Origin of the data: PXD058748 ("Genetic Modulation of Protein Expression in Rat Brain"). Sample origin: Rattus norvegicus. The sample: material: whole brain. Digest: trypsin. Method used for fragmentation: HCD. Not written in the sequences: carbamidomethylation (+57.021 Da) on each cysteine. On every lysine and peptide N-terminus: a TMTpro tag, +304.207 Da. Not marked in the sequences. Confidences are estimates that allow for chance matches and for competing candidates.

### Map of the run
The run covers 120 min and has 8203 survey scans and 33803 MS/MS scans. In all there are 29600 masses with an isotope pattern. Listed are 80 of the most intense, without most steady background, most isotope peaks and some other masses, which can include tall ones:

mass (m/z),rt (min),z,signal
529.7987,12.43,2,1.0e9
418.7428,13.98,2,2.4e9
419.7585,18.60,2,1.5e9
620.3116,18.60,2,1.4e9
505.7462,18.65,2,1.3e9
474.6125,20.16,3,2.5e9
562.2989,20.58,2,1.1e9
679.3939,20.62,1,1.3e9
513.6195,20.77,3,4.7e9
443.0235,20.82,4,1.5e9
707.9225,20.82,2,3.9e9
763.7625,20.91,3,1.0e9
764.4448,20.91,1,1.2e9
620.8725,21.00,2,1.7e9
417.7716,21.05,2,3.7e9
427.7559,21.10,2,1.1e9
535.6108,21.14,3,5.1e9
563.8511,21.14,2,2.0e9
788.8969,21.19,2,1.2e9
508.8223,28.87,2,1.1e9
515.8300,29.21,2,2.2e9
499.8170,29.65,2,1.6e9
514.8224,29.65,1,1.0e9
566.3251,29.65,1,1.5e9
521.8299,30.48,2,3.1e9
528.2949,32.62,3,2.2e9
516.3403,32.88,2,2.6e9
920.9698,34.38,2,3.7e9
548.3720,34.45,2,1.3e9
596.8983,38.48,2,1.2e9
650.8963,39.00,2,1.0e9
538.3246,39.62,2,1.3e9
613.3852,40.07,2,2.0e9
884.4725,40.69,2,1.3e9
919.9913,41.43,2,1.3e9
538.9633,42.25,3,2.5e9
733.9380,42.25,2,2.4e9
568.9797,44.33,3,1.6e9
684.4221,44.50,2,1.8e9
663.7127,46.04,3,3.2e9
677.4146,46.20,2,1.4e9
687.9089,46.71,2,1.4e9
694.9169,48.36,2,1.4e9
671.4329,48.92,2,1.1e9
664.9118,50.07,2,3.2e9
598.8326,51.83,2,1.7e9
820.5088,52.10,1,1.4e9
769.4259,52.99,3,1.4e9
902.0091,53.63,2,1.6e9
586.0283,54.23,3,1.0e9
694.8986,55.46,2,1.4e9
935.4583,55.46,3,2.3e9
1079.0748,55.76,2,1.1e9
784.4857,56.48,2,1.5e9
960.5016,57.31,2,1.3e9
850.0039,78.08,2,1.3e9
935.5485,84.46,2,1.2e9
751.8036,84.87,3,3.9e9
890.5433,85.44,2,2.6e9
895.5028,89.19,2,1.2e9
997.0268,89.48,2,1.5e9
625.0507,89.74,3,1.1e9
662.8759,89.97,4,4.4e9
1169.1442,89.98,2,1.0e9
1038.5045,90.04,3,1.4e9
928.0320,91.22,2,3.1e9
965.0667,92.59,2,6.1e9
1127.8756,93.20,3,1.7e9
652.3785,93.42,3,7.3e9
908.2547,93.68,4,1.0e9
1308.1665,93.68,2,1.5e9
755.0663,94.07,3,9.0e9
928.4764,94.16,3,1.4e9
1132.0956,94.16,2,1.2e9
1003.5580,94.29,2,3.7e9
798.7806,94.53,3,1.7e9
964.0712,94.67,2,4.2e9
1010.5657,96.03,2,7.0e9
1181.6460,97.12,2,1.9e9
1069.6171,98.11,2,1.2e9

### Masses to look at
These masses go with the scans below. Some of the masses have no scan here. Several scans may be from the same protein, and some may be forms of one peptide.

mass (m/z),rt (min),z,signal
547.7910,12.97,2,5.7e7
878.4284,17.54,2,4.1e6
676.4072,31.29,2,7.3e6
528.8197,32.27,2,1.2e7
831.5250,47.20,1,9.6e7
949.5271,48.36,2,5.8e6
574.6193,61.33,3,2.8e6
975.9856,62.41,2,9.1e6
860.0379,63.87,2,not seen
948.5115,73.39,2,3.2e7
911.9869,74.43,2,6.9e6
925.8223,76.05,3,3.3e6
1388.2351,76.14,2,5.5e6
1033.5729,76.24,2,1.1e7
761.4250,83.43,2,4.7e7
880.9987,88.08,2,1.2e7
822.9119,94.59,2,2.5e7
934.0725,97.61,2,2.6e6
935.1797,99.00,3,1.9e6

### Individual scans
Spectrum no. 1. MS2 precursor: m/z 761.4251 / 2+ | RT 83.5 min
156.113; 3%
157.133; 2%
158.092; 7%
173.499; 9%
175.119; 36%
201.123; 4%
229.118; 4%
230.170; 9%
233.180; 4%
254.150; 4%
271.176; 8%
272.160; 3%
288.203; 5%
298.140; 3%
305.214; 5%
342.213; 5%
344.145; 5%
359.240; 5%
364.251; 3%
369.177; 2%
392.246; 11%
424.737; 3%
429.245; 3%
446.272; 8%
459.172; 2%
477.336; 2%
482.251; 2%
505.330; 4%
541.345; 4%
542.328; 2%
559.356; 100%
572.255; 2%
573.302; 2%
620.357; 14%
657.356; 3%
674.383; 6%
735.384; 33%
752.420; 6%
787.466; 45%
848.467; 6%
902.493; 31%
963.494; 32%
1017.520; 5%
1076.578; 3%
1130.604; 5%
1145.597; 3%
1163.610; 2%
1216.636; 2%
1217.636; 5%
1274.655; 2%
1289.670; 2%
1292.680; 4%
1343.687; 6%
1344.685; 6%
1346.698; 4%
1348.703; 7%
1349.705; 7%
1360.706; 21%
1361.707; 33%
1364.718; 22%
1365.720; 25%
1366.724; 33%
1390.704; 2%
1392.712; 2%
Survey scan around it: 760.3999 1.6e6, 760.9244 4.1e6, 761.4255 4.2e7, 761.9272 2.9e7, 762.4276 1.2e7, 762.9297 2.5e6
Best candidate: SLDDIDLSALR (confidence 0.99)
Annotation:
* 175.119 = y1
* 288.203 = y2
* 359.240 = y3
* 446.272 = y4
* 559.356 = y5
* 674.383 = y6
* 787.466 = y7
* 902.493 = y8
* 1017.520 = y9
* 1130.604 = y10
* 392.246 = b1
* 505.330 = b2
* 620.357 = b3
* 735.384 = b4
* 848.467 = b5
* 963.494 = b6
* 1076.578 = b7
* 1163.610 = b8
* 158.092 = y1-NH3
* 271.176 = y2-NH3
* 342.213 = y3-NH3
* 429.245 = y4-NH3
* 541.345 = y5-H2O
* 542.328 = y5-NH3
* 657.356 = y6-NH3
* 1145.597 = b8-H2O
* 1216.636 = b9-H2O
* 364.251 = a1
* 477.336 = a2
* 752.420 = parent-H2O^2+
* 201.123 = internal LS
* 229.118 = internal LD
* 254.150 = internal LSA-H2O
* 272.160 = internal LSA
* 344.145 = internal LDD
* 459.172 = internal DDID
* 305.214 = tag ion

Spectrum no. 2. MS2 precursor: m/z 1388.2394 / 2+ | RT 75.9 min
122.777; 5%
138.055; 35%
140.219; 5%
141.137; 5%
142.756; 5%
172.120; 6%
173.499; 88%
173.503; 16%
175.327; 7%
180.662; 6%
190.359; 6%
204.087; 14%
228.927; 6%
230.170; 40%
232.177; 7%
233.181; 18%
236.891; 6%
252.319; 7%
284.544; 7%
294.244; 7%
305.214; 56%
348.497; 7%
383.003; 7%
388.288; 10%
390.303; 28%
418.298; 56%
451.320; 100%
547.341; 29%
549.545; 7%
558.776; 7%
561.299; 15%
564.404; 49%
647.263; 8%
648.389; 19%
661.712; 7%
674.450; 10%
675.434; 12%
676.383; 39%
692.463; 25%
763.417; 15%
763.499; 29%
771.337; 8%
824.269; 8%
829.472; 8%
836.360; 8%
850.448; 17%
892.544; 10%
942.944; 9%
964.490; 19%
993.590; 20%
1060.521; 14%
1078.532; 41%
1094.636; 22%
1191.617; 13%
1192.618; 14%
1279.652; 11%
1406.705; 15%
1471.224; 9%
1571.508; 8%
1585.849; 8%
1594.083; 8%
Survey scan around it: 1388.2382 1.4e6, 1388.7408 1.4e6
Best candidate: LEESSNNLSQFQTTEAQLK (confidence 0.99)
Annotation:
* 451.320 = y1
* 564.404 = y2
* 692.463 = y3
* 763.499 = y4
* 892.544 = y5
* 993.590 = y6
* 1094.636 = y7
* 418.298 = b1
* 547.341 = b2
* 676.383 = b3
* 763.417 = b4
* 850.448 = b5
* 964.490 = b6
* 1078.532 = b7
* 1191.617 = b8
* 1406.705 = b10
* 674.450 = y3-H2O
* 675.434 = y3-NH3
* 1060.521 = b7-H2O
* 390.303 = a1
* 648.389 = a3
* 305.214 = tag ion
* 1192.618 = b8 13C

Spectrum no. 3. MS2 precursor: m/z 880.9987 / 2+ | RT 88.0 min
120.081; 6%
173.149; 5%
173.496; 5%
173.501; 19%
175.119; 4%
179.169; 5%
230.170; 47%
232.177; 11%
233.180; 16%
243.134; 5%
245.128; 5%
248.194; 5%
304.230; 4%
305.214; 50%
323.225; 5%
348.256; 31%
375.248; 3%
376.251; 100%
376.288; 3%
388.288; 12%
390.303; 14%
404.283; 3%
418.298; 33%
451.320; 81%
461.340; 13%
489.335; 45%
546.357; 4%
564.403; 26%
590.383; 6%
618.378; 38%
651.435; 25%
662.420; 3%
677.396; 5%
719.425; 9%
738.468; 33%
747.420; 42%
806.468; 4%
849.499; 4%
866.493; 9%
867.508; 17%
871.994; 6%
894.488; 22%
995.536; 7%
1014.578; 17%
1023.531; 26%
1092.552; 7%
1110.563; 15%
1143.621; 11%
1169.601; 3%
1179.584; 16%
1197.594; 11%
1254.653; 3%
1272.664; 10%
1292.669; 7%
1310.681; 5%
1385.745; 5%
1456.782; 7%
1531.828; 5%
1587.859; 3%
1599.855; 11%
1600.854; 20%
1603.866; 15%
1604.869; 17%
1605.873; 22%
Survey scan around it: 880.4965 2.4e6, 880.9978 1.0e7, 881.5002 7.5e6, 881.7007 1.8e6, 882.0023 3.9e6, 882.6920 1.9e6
Best candidate: AIEEFESSLK (confidence 0.99)
Annotation:
* 451.320 = y1
* 564.403 = y2
* 651.435 = y3
* 738.468 = y4
* 867.508 = y5
* 1014.578 = y6
* 1143.621 = y7
* 1272.664 = y8
* 1385.745 = y9
* 376.251 = b1
* 489.335 = b2
* 618.378 = b3
* 747.420 = b4
* 894.488 = b5
* 1023.531 = b6
* 1110.563 = b7
* 1197.594 = b8
* 1310.681 = b9
* 849.499 = y5-H2O
* 1254.653 = y8-H2O
* 1092.552 = b7-H2O
* 1179.584 = b8-H2O
* 1292.669 = b9-H2O
* 348.256 = a1
* 461.340 = a2
* 590.383 = a3
* 719.425 = a4
* 866.493 = a5
* 995.536 = a6
* 1169.601 = a8
* 871.994 = parent-H2O^2+
* 243.134 = internal IE
* 120.081 = immonium F
* 305.214 = tag ion

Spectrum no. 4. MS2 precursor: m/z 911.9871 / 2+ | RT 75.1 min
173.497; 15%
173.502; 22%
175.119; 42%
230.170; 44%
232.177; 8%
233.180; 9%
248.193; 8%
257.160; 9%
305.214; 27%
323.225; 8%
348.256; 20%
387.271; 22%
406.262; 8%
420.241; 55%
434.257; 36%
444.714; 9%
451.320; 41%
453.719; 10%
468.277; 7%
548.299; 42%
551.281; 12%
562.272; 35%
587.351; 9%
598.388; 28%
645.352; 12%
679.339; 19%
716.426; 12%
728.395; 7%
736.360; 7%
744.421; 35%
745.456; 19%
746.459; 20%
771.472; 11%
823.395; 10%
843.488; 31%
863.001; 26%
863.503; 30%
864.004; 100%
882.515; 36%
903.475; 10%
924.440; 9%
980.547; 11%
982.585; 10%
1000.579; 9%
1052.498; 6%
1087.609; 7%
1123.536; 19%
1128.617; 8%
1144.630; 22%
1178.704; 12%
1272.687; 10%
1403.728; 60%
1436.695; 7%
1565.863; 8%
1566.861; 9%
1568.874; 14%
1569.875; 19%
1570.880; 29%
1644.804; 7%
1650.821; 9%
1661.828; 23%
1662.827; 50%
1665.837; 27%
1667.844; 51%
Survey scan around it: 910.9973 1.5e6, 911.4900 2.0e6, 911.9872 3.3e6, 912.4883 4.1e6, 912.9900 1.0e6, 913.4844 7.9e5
Best candidate: DMQGSTQALAEIVR (confidence 0.99)
Annotation:
* 175.119 = y1
* 387.271 = y3
* 587.351 = y5
* 771.472 = y7
* 1000.579 = y9
* 1087.609 = y10
* 1144.630 = y11
* 1272.687 = y12
* 1403.728 = y13
* 420.241 = b1
* 551.281 = b2
* 679.339 = b3
* 736.360 = b4
* 823.395 = b5
* 924.440 = b6
* 1052.498 = b7
* 1123.536 = b8
* 1436.695 = b11
* 257.160 = y2-NH3
* 903.475 = parent-NH3^2+
* 305.214 = tag ion

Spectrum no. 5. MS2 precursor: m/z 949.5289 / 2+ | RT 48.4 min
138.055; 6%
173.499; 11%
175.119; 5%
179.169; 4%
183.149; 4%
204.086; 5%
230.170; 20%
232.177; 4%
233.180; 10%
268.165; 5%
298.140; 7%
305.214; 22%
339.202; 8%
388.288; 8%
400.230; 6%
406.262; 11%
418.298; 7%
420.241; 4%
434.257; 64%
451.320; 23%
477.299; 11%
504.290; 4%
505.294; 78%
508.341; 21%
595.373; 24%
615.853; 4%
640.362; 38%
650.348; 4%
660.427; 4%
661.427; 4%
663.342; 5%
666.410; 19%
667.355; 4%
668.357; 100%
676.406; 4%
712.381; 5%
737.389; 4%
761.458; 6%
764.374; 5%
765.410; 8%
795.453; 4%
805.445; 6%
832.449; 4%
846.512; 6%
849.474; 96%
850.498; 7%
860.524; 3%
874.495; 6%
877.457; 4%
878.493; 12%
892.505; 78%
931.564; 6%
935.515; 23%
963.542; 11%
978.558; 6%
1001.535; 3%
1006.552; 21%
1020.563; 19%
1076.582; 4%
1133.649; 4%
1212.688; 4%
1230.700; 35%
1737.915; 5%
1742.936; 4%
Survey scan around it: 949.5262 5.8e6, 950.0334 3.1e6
Best candidate: EAYPLGAPEASGK (confidence 0.99)
Annotation:
* 451.320 = y1
* 508.341 = y2
* 595.373 = y3
* 666.410 = y4
* 795.453 = y5
* 892.505 = y6
* 963.542 = y7
* 1020.563 = y8
* 1133.649 = y9
* 1230.700 = y10
* 615.853 = y10^2+
* 434.257 = b1
* 505.294 = b2
* 668.357 = b3
* 765.410 = b4
* 878.493 = b5
* 935.515 = b6
* 1006.552 = b7
* 874.495 = y6-H2O
* 1212.688 = y10-H2O
* 650.348 = b3-H2O
* 406.262 = a1
* 477.299 = a2
* 640.362 = a3
* 850.498 = a5
* 978.558 = a7
* 268.165 = internal PLG
* 298.140 = internal APE
* 339.202 = internal PLGA
* 305.214 = tag ion

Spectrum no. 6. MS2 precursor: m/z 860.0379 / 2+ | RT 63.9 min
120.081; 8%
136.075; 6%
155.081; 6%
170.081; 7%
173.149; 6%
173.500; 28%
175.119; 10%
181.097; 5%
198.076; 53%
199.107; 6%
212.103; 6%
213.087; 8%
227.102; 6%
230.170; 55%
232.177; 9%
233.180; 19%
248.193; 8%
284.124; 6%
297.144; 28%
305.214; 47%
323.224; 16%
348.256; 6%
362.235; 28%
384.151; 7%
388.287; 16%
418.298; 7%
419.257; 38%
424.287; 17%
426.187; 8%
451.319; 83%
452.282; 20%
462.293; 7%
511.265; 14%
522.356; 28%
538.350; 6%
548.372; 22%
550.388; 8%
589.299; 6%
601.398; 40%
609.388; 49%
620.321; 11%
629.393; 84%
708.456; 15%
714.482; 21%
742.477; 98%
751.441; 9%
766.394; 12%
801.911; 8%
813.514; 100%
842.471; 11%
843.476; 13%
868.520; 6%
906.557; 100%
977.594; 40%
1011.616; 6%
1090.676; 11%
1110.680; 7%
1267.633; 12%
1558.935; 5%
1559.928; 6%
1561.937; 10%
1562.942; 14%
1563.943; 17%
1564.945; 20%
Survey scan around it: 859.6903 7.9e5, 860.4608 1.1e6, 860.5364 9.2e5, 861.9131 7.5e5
Best candidate: GGPLLAPTVSAK (confidence 0.99)
Annotation:
* 451.319 = y1
* 522.356 = y2
* 609.388 = y3
* 708.456 = y4
* 906.557 = y6
* 977.594 = y7
* 1090.676 = y8
* 362.235 = b1
* 419.257 = b2
* 629.393 = b4
* 742.477 = b5
* 813.514 = b6
* 1011.616 = b8
* 1110.680 = b9
* 601.398 = a4
* 714.482 = a5
* 155.081 = internal GP
* 181.097 = internal PT-H2O
* 199.107 = internal PT
* 305.214 = tag ion

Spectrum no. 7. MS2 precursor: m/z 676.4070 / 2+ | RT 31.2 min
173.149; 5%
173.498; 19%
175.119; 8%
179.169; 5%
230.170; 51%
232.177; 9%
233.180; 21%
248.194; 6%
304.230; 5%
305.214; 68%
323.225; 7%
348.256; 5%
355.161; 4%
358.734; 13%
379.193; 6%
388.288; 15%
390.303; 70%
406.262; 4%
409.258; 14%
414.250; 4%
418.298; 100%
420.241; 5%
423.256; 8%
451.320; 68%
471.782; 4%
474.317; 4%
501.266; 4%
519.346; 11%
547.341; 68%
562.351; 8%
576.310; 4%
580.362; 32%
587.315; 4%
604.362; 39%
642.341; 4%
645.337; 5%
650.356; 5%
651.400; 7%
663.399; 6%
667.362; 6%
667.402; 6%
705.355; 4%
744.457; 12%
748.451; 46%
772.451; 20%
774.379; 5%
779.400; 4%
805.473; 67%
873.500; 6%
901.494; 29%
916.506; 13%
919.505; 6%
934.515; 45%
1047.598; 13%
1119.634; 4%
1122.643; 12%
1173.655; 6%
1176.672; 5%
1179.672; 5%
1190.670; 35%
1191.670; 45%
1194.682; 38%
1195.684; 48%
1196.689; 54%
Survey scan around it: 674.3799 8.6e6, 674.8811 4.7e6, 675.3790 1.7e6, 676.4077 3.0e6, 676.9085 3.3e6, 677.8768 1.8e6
Best candidate: IEGPAEK (confidence 0.99)
Annotation:
* 451.320 = y1
* 580.362 = y2
* 651.400 = y3
* 748.451 = y4
* 805.473 = y5
* 934.515 = y6
* 418.298 = b1
* 547.341 = b2
* 604.362 = b3
* 772.451 = b5
* 901.494 = b6
* 562.351 = y2-H2O
* 916.506 = y6-H2O
* 390.303 = a1
* 519.346 = a2
* 744.457 = a5
* 873.500 = a6
* 667.402 = parent-H2O^2+
* 355.161 = internal EGPA
* 305.214 = tag ion

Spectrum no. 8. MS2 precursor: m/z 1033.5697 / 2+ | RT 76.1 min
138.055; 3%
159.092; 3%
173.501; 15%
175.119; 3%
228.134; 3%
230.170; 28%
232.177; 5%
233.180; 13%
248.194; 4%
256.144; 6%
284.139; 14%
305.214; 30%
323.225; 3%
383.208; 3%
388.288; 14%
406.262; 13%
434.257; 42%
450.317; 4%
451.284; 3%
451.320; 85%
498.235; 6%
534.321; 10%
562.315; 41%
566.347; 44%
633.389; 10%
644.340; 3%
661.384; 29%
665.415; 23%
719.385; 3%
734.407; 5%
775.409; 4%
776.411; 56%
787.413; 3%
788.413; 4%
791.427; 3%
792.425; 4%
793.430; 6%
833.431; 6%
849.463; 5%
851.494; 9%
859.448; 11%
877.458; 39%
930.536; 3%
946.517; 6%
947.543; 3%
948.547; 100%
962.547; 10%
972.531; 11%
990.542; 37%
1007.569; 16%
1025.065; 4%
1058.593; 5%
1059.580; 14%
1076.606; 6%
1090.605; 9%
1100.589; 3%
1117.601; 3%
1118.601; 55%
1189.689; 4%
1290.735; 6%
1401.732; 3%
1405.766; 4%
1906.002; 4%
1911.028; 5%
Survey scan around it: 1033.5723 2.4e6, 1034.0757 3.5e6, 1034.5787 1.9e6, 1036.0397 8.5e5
Best candidate: EQVDTLQPWVDK (confidence 0.99)
Annotation:
* 451.320 = y1
* 566.347 = y2
* 665.415 = y3
* 851.494 = y4
* 948.547 = y5
* 1076.606 = y6
* 1189.689 = y7
* 1290.735 = y8
* 1405.766 = y9
* 434.257 = b1
* 562.315 = b2
* 661.384 = b3
* 776.411 = b4
* 877.458 = b5
* 990.542 = b6
* 1118.601 = b7
* 1401.732 = b9
* 930.536 = y5-H2O
* 1058.593 = y6-H2O
* 1059.580 = y6-NH3
* 859.448 = b5-H2O
* 972.531 = b6-H2O
* 1100.589 = b7-H2O
* 406.262 = a1
* 534.321 = a2
* 633.389 = a3
* 849.463 = a5
* 962.547 = a6
* 1090.605 = a7
* 1025.065 = parent-NH3^2+
* 228.134 = internal QV
* 256.144 = internal PW-CO
* 284.139 = internal PW
* 383.208 = internal PWV
* 498.235 = internal PWVD
* 159.092 = immonium W
* 305.214 = tag ion

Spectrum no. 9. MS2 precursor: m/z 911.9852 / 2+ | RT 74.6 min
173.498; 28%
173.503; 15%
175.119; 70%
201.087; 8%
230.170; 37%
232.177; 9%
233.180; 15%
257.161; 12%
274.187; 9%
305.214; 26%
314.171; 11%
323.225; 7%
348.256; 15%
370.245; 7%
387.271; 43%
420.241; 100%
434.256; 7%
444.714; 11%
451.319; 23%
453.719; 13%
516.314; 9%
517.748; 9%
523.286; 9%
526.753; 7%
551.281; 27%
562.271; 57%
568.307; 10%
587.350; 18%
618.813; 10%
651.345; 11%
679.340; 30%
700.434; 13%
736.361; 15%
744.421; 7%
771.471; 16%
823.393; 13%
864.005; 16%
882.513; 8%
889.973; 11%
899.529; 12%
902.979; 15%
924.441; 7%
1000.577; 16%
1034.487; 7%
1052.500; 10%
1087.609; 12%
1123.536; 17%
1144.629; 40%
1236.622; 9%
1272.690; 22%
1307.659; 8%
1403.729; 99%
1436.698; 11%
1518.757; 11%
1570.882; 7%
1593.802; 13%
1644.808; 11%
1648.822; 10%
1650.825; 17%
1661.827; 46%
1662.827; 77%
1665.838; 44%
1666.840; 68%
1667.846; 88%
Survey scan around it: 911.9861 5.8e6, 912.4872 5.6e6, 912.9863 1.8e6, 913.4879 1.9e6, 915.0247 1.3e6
The same precursor as scan 4 and at about the same time. Recurring here: scan 4's y3, y5, y7, y9, y10, y11, y12 and y13.
Best candidate: DMQGSTQALAEIVR (confidence 0.99)
Annotation:
* 175.119 = y1
* 274.187 = y2
* 387.271 = y3
* 516.314 = y4
* 587.350 = y5
* 700.434 = y6
* 771.471 = y7
* 899.529 = y8
* 1000.577 = y9
* 1087.609 = y10
* 1144.629 = y11
* 1272.690 = y12
* 1403.729 = y13
* 420.241 = b1
* 551.281 = b2
* 679.340 = b3
* 736.361 = b4
* 823.393 = b5
* 924.441 = b6
* 1052.500 = b7
* 1123.536 = b8
* 1236.622 = b9
* 1307.659 = b10
* 1436.698 = b11
* 257.161 = y2-NH3
* 370.245 = y3-NH3
* 1034.487 = b7-H2O
* 523.286 = a2
* 651.345 = a3
* 902.979 = parent-H2O^2+
* 201.087 = internal AE
* 314.171 = internal LAE
* 305.214 = tag ion

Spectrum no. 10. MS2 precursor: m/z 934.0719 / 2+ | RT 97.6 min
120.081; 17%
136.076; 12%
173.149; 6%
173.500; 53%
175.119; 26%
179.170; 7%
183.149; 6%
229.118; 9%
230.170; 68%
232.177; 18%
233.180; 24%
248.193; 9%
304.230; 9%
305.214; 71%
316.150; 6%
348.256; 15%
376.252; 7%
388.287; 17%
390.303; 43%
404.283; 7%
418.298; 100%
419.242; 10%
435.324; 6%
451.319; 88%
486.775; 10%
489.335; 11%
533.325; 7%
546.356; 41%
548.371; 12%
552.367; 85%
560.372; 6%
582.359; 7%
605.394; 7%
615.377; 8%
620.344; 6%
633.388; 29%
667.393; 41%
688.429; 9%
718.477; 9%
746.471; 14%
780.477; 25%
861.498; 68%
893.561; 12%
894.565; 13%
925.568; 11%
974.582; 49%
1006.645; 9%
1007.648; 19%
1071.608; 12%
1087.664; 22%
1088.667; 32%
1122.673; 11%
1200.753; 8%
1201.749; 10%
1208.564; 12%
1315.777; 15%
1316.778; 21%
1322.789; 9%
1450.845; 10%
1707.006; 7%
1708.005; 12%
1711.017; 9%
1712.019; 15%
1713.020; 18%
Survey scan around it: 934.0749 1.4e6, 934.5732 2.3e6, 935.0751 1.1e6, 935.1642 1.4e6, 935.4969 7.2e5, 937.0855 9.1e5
Best candidate: LQSLDLLLDTK (confidence 0.99)
Annotation:
* 451.319 = y1
* 552.367 = y2
* 667.393 = y3
* 780.477 = y4
* 893.561 = y5
* 1006.645 = y6
* 418.298 = b1
* 546.356 = b2
* 633.388 = b3
* 746.471 = b4
* 861.498 = b5
* 974.582 = b6
* 1087.664 = b7
* 1200.753 = b8
* 1315.777 = b9
* 615.377 = b3-H2O
* 390.303 = a1
* 605.394 = a3
* 718.477 = a4
* 229.118 = internal LD
* 316.150 = internal SLD
* 305.214 = tag ion
* 894.565 = y5 13C
* 1201.749 = b8 13C
* 1316.778 = b9 13C

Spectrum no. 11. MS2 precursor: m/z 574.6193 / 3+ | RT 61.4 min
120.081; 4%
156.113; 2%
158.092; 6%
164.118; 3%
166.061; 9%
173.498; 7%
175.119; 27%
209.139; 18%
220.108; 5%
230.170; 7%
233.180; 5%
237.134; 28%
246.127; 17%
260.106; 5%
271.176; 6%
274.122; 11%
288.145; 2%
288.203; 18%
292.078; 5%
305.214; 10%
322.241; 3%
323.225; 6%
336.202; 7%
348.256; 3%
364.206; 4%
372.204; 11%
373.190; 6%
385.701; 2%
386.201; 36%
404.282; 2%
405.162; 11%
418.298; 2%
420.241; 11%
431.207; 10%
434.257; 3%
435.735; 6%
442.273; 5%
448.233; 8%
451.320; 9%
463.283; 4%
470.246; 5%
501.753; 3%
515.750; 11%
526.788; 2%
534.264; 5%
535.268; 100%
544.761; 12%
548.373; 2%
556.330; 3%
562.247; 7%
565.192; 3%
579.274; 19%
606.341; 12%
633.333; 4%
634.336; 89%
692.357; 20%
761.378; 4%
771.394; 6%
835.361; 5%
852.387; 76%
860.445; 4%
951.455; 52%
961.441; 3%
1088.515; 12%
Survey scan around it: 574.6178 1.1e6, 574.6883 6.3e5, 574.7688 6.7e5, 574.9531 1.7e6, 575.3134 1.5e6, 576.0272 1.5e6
Best candidate: DDVHVCIMCLR (confidence 0.99)
Annotation:
* 175.119 = y1
* 288.203 = y2
* 448.233 = y3
* 579.274 = y4
* 692.357 = y5
* 852.387 = y6
* 951.455 = y7
* 1088.515 = y8
* 544.761 = y8^2+
* 420.241 = b1
* 535.268 = b2
* 634.336 = b3
* 771.394 = b4
* 386.201 = b4^2+
* 435.735 = b5^2+
* 515.750 = b6^2+
* 158.092 = y1-NH3
* 271.176 = y2-NH3
* 431.207 = y3-NH3
* 562.247 = y4-NH3
* 835.361 = y6-NH3
* 606.341 = a3
* 209.139 = internal VH-CO
* 237.134 = internal VH
* 246.127 = internal CI-CO
* 260.106 = internal VC
* 274.122 = internal CI
* 292.078 = internal MC
* 336.202 = internal VHV
* 373.190 = internal VCI
* 405.162 = internal CIM
* 565.192 = internal CIMC
* 305.214 = tag ion

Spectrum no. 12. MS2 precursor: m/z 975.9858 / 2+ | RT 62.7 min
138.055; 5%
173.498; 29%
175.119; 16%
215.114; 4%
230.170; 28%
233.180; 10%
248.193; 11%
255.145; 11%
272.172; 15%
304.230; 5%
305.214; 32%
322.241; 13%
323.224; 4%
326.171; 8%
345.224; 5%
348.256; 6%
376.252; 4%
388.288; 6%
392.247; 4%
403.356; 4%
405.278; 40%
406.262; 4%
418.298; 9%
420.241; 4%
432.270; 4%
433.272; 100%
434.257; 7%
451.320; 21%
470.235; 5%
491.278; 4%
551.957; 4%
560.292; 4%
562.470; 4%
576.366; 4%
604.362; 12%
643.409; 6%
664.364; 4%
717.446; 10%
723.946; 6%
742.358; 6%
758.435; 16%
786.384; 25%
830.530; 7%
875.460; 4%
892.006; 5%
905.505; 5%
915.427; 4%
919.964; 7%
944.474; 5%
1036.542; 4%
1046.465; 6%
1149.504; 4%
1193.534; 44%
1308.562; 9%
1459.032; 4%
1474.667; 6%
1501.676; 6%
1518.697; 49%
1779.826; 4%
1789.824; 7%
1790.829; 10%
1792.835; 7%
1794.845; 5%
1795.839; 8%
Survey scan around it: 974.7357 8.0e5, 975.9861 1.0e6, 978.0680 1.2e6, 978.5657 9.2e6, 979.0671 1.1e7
Best candidate: QPLDFMEGNQNTPR (confidence 0.99)
Annotation:
* 175.119 = y1
* 272.172 = y2
* 786.384 = y7
* 915.427 = y8
* 1046.465 = y9
* 1193.534 = y10
* 1308.562 = y11
* 1518.697 = y13
* 433.272 = b1
* 643.409 = b3
* 758.435 = b4
* 905.505 = b5
* 1036.542 = b6
* 255.145 = y2-NH3
* 470.235 = y4-NH3
* 1501.676 = y13-NH3
* 405.278 = a1
* 326.171 = internal PLD
* 305.214 = tag ion

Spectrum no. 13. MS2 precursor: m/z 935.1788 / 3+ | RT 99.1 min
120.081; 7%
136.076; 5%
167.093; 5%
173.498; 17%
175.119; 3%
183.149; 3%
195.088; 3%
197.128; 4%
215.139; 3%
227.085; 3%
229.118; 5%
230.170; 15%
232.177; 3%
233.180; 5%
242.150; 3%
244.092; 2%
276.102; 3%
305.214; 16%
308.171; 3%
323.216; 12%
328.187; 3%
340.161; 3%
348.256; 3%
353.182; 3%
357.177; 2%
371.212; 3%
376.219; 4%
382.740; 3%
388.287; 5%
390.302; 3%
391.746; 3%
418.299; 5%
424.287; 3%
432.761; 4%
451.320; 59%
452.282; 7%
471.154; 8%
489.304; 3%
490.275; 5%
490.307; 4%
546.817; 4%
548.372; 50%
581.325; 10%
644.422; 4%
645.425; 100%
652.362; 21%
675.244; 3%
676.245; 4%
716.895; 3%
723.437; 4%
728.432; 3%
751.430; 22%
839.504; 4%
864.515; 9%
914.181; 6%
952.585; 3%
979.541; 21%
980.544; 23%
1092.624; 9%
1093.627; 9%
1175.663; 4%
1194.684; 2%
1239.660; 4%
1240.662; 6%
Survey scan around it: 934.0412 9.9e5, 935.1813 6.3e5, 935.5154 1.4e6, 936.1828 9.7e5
Best candidate: FEAVLDLM[Oxidation]QQLQDLGHPPK (confidence 0.99)
Annotation:
* 451.320 = y1
* 548.372 = y2
* 645.425 = y3
* 323.216 = y3^2+
* 391.746 = y4^2+
* 839.504 = y5
* 952.585 = y6
* 452.282 = b1
* 581.325 = b2
* 652.362 = b3
* 751.430 = b4
* 864.515 = b5
* 979.541 = b6
* 1092.624 = b7
* 1239.660 = b8
* 1175.663 = b8-CH4SO
* 424.287 = a1
* 723.437 = a4
* 167.093 = internal GH-CO
* 195.088 = internal GH
* 229.118 = internal LD
* 242.150 = internal QL
* 244.092 = internal QD
* 276.102 = internal M[Oxidation]Q
* 308.171 = internal LGH
* 328.187 = internal VLD
* 357.177 = internal LQD
* 120.081 = immonium F
* 305.214 = tag ion
* 980.544 = b6 13C
* 1093.627 = b7 13C

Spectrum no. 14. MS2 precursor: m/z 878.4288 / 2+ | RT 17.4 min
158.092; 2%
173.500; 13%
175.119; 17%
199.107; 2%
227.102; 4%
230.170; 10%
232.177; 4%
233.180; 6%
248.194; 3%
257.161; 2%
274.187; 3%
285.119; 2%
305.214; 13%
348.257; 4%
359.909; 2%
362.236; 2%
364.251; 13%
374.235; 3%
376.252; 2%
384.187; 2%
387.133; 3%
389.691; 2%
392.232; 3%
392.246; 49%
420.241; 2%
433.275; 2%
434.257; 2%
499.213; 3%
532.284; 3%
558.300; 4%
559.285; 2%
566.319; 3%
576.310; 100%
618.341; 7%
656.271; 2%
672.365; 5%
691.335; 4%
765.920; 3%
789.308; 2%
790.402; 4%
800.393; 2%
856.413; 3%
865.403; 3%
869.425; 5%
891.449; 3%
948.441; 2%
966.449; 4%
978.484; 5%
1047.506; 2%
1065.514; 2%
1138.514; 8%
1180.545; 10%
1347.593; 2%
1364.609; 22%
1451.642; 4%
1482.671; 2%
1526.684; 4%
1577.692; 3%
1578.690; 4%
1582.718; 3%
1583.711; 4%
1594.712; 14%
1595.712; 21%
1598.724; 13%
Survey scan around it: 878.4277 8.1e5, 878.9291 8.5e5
Best candidate: SPECSTVDGGSTVR (confidence 0.99)
Annotation:
* 175.119 = y1
* 274.187 = y2
* 576.310 = y6
* 691.335 = y7
* 790.402 = y8
* 891.449 = y9
* 978.484 = y10
* 1138.514 = y11
* 1364.609 = y13
* 392.246 = b1
* 618.341 = b3
* 865.403 = b5
* 966.449 = b6
* 1065.514 = b7
* 1180.545 = b8
* 1482.671 = b12
* 158.092 = y1-NH3
* 257.161 = y2-NH3
* 558.300 = y6-H2O
* 559.285 = y6-NH3
* 1347.593 = y13-NH3
* 948.441 = b6-H2O
* 1047.506 = b7-H2O
* 364.251 = a1
* 869.425 = parent-H2O^2+
* 199.107 = internal PE-CO
* 227.102 = internal PE
* 387.133 = internal PEC
* 305.214 = tag ion

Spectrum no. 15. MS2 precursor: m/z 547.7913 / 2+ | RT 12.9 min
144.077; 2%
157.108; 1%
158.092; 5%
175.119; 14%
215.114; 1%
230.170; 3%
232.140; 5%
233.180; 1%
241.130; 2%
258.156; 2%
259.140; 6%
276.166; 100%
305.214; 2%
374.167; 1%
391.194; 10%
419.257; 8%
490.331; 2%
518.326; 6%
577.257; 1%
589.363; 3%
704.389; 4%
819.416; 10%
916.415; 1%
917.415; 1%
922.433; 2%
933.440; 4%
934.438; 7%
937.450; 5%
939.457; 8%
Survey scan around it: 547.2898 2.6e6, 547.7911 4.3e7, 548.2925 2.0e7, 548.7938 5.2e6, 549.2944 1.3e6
Best candidate: NVADDTR (confidence 0.99)
Annotation:
* 175.119 = y1
* 276.166 = y2
* 391.194 = y3
* 577.257 = y5
* 419.257 = b1
* 518.326 = b2
* 589.363 = b3
* 704.389 = b4
* 819.416 = b5
* 157.108 = y1-H2O
* 158.092 = y1-NH3
* 258.156 = y2-H2O
* 259.140 = y2-NH3
* 374.167 = y3-NH3
* 490.331 = a2
* 305.214 = tag ion

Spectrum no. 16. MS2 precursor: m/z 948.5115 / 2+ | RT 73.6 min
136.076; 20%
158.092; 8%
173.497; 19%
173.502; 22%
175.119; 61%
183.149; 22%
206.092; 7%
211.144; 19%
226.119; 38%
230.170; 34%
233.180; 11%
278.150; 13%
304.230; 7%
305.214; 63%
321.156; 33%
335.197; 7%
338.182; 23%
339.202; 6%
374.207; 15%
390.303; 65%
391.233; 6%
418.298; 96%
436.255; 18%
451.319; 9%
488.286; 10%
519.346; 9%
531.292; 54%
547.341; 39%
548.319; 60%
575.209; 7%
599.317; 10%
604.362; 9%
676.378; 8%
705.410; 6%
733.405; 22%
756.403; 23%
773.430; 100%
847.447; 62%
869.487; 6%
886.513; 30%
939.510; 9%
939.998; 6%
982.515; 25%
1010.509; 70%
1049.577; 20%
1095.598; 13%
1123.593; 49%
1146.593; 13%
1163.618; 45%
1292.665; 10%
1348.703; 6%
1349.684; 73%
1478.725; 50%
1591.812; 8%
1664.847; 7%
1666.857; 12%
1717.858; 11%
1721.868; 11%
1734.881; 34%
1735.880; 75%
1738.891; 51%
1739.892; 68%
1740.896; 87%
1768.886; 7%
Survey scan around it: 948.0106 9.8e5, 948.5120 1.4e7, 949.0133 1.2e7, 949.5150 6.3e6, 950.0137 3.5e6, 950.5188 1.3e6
Best candidate: IEGENYLPQPIYR (confidence 0.99)
Annotation:
* 175.119 = y1
* 338.182 = y2
* 548.319 = y4
* 676.378 = y5
* 773.430 = y6
* 886.513 = y7
* 1049.577 = y8
* 1163.618 = y9
* 1292.665 = y10
* 1349.684 = y11
* 1478.725 = y12
* 418.298 = b1
* 547.341 = b2
* 604.362 = b3
* 733.405 = b4
* 847.447 = b5
* 1010.509 = b6
* 1123.593 = b7
* 1348.703 = b9
* 158.092 = y1-NH3
* 321.156 = y2-NH3
* 531.292 = y4-NH3
* 756.403 = y6-NH3
* 869.487 = y7-NH3
* 1146.593 = y9-NH3
* 390.303 = a1
* 519.346 = a2
* 705.410 = a4
* 982.515 = a6
* 1095.598 = a7
* 939.510 = parent-H2O^2+
* 939.998 = parent-NH3^2+
* 183.149 = internal LP-CO
* 211.144 = internal LP
* 226.119 = internal PQ
* 339.202 = internal LPQ
* 374.207 = internal YLP
* 436.255 = internal LPQP
* 599.317 = internal PQPIY
* 136.076 = immonium Y
* 305.214 = tag ion

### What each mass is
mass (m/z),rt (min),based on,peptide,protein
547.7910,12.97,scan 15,NVADDTR,Srsf10
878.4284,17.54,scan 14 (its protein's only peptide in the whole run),SPECSTVDGGSTVR,Ppp1r12c (rests on one peptide)
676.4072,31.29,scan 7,IEGPAEK,Cadps2
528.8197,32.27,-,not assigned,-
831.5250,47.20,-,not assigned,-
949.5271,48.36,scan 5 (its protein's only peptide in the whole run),EAYPLGAPEASGK,Gpr68 (rests on one peptide)
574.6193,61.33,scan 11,DDVHVCIMCLR,Fmnl2
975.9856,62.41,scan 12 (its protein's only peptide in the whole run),QPLDFMEGNQNTPR,Plcl1 (rests on one peptide)
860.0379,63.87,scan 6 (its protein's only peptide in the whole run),GGPLLAPTVSAK,Ddx46 (rests on one peptide)
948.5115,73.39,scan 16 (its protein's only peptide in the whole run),IEGENYLPQPIYR,Selenot (rests on one peptide)
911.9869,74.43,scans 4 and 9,DMQGSTQALAEIVR,Dst
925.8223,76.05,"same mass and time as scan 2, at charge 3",LEESSNNLSQFQTTEAQLK,Dst
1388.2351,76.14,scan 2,LEESSNNLSQFQTTEAQLK,Dst
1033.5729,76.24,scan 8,EQVDTLQPWVDK,Dst
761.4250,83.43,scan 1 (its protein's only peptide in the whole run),SLDDIDLSALR,Mink1 (rests on one peptide)
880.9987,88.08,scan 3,AIEEFESSLK,Dst
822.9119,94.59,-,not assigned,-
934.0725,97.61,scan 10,LQSLDLLLDTK,Fmnl2
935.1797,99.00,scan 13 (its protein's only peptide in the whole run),FEAVLDLM[Oxidation]QQLQDLGHPPK,Pex19 (rests on one peptide)

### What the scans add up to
- Scans 2, 3, 4, 8 and 9: 4 peptides of Dystonin (Dst, A0A8I5ZQD4). These scans cover residues 825-834, 3780-3793, 4713-4731 and 5055-5066 of its 7701 residues.
- Scans 10 and 11: 2 peptides of Formin-like 2 (Fmnl2, A0ABK0LBX3). These scans cover residues 219-229 and 851-861 of its 1098 residues.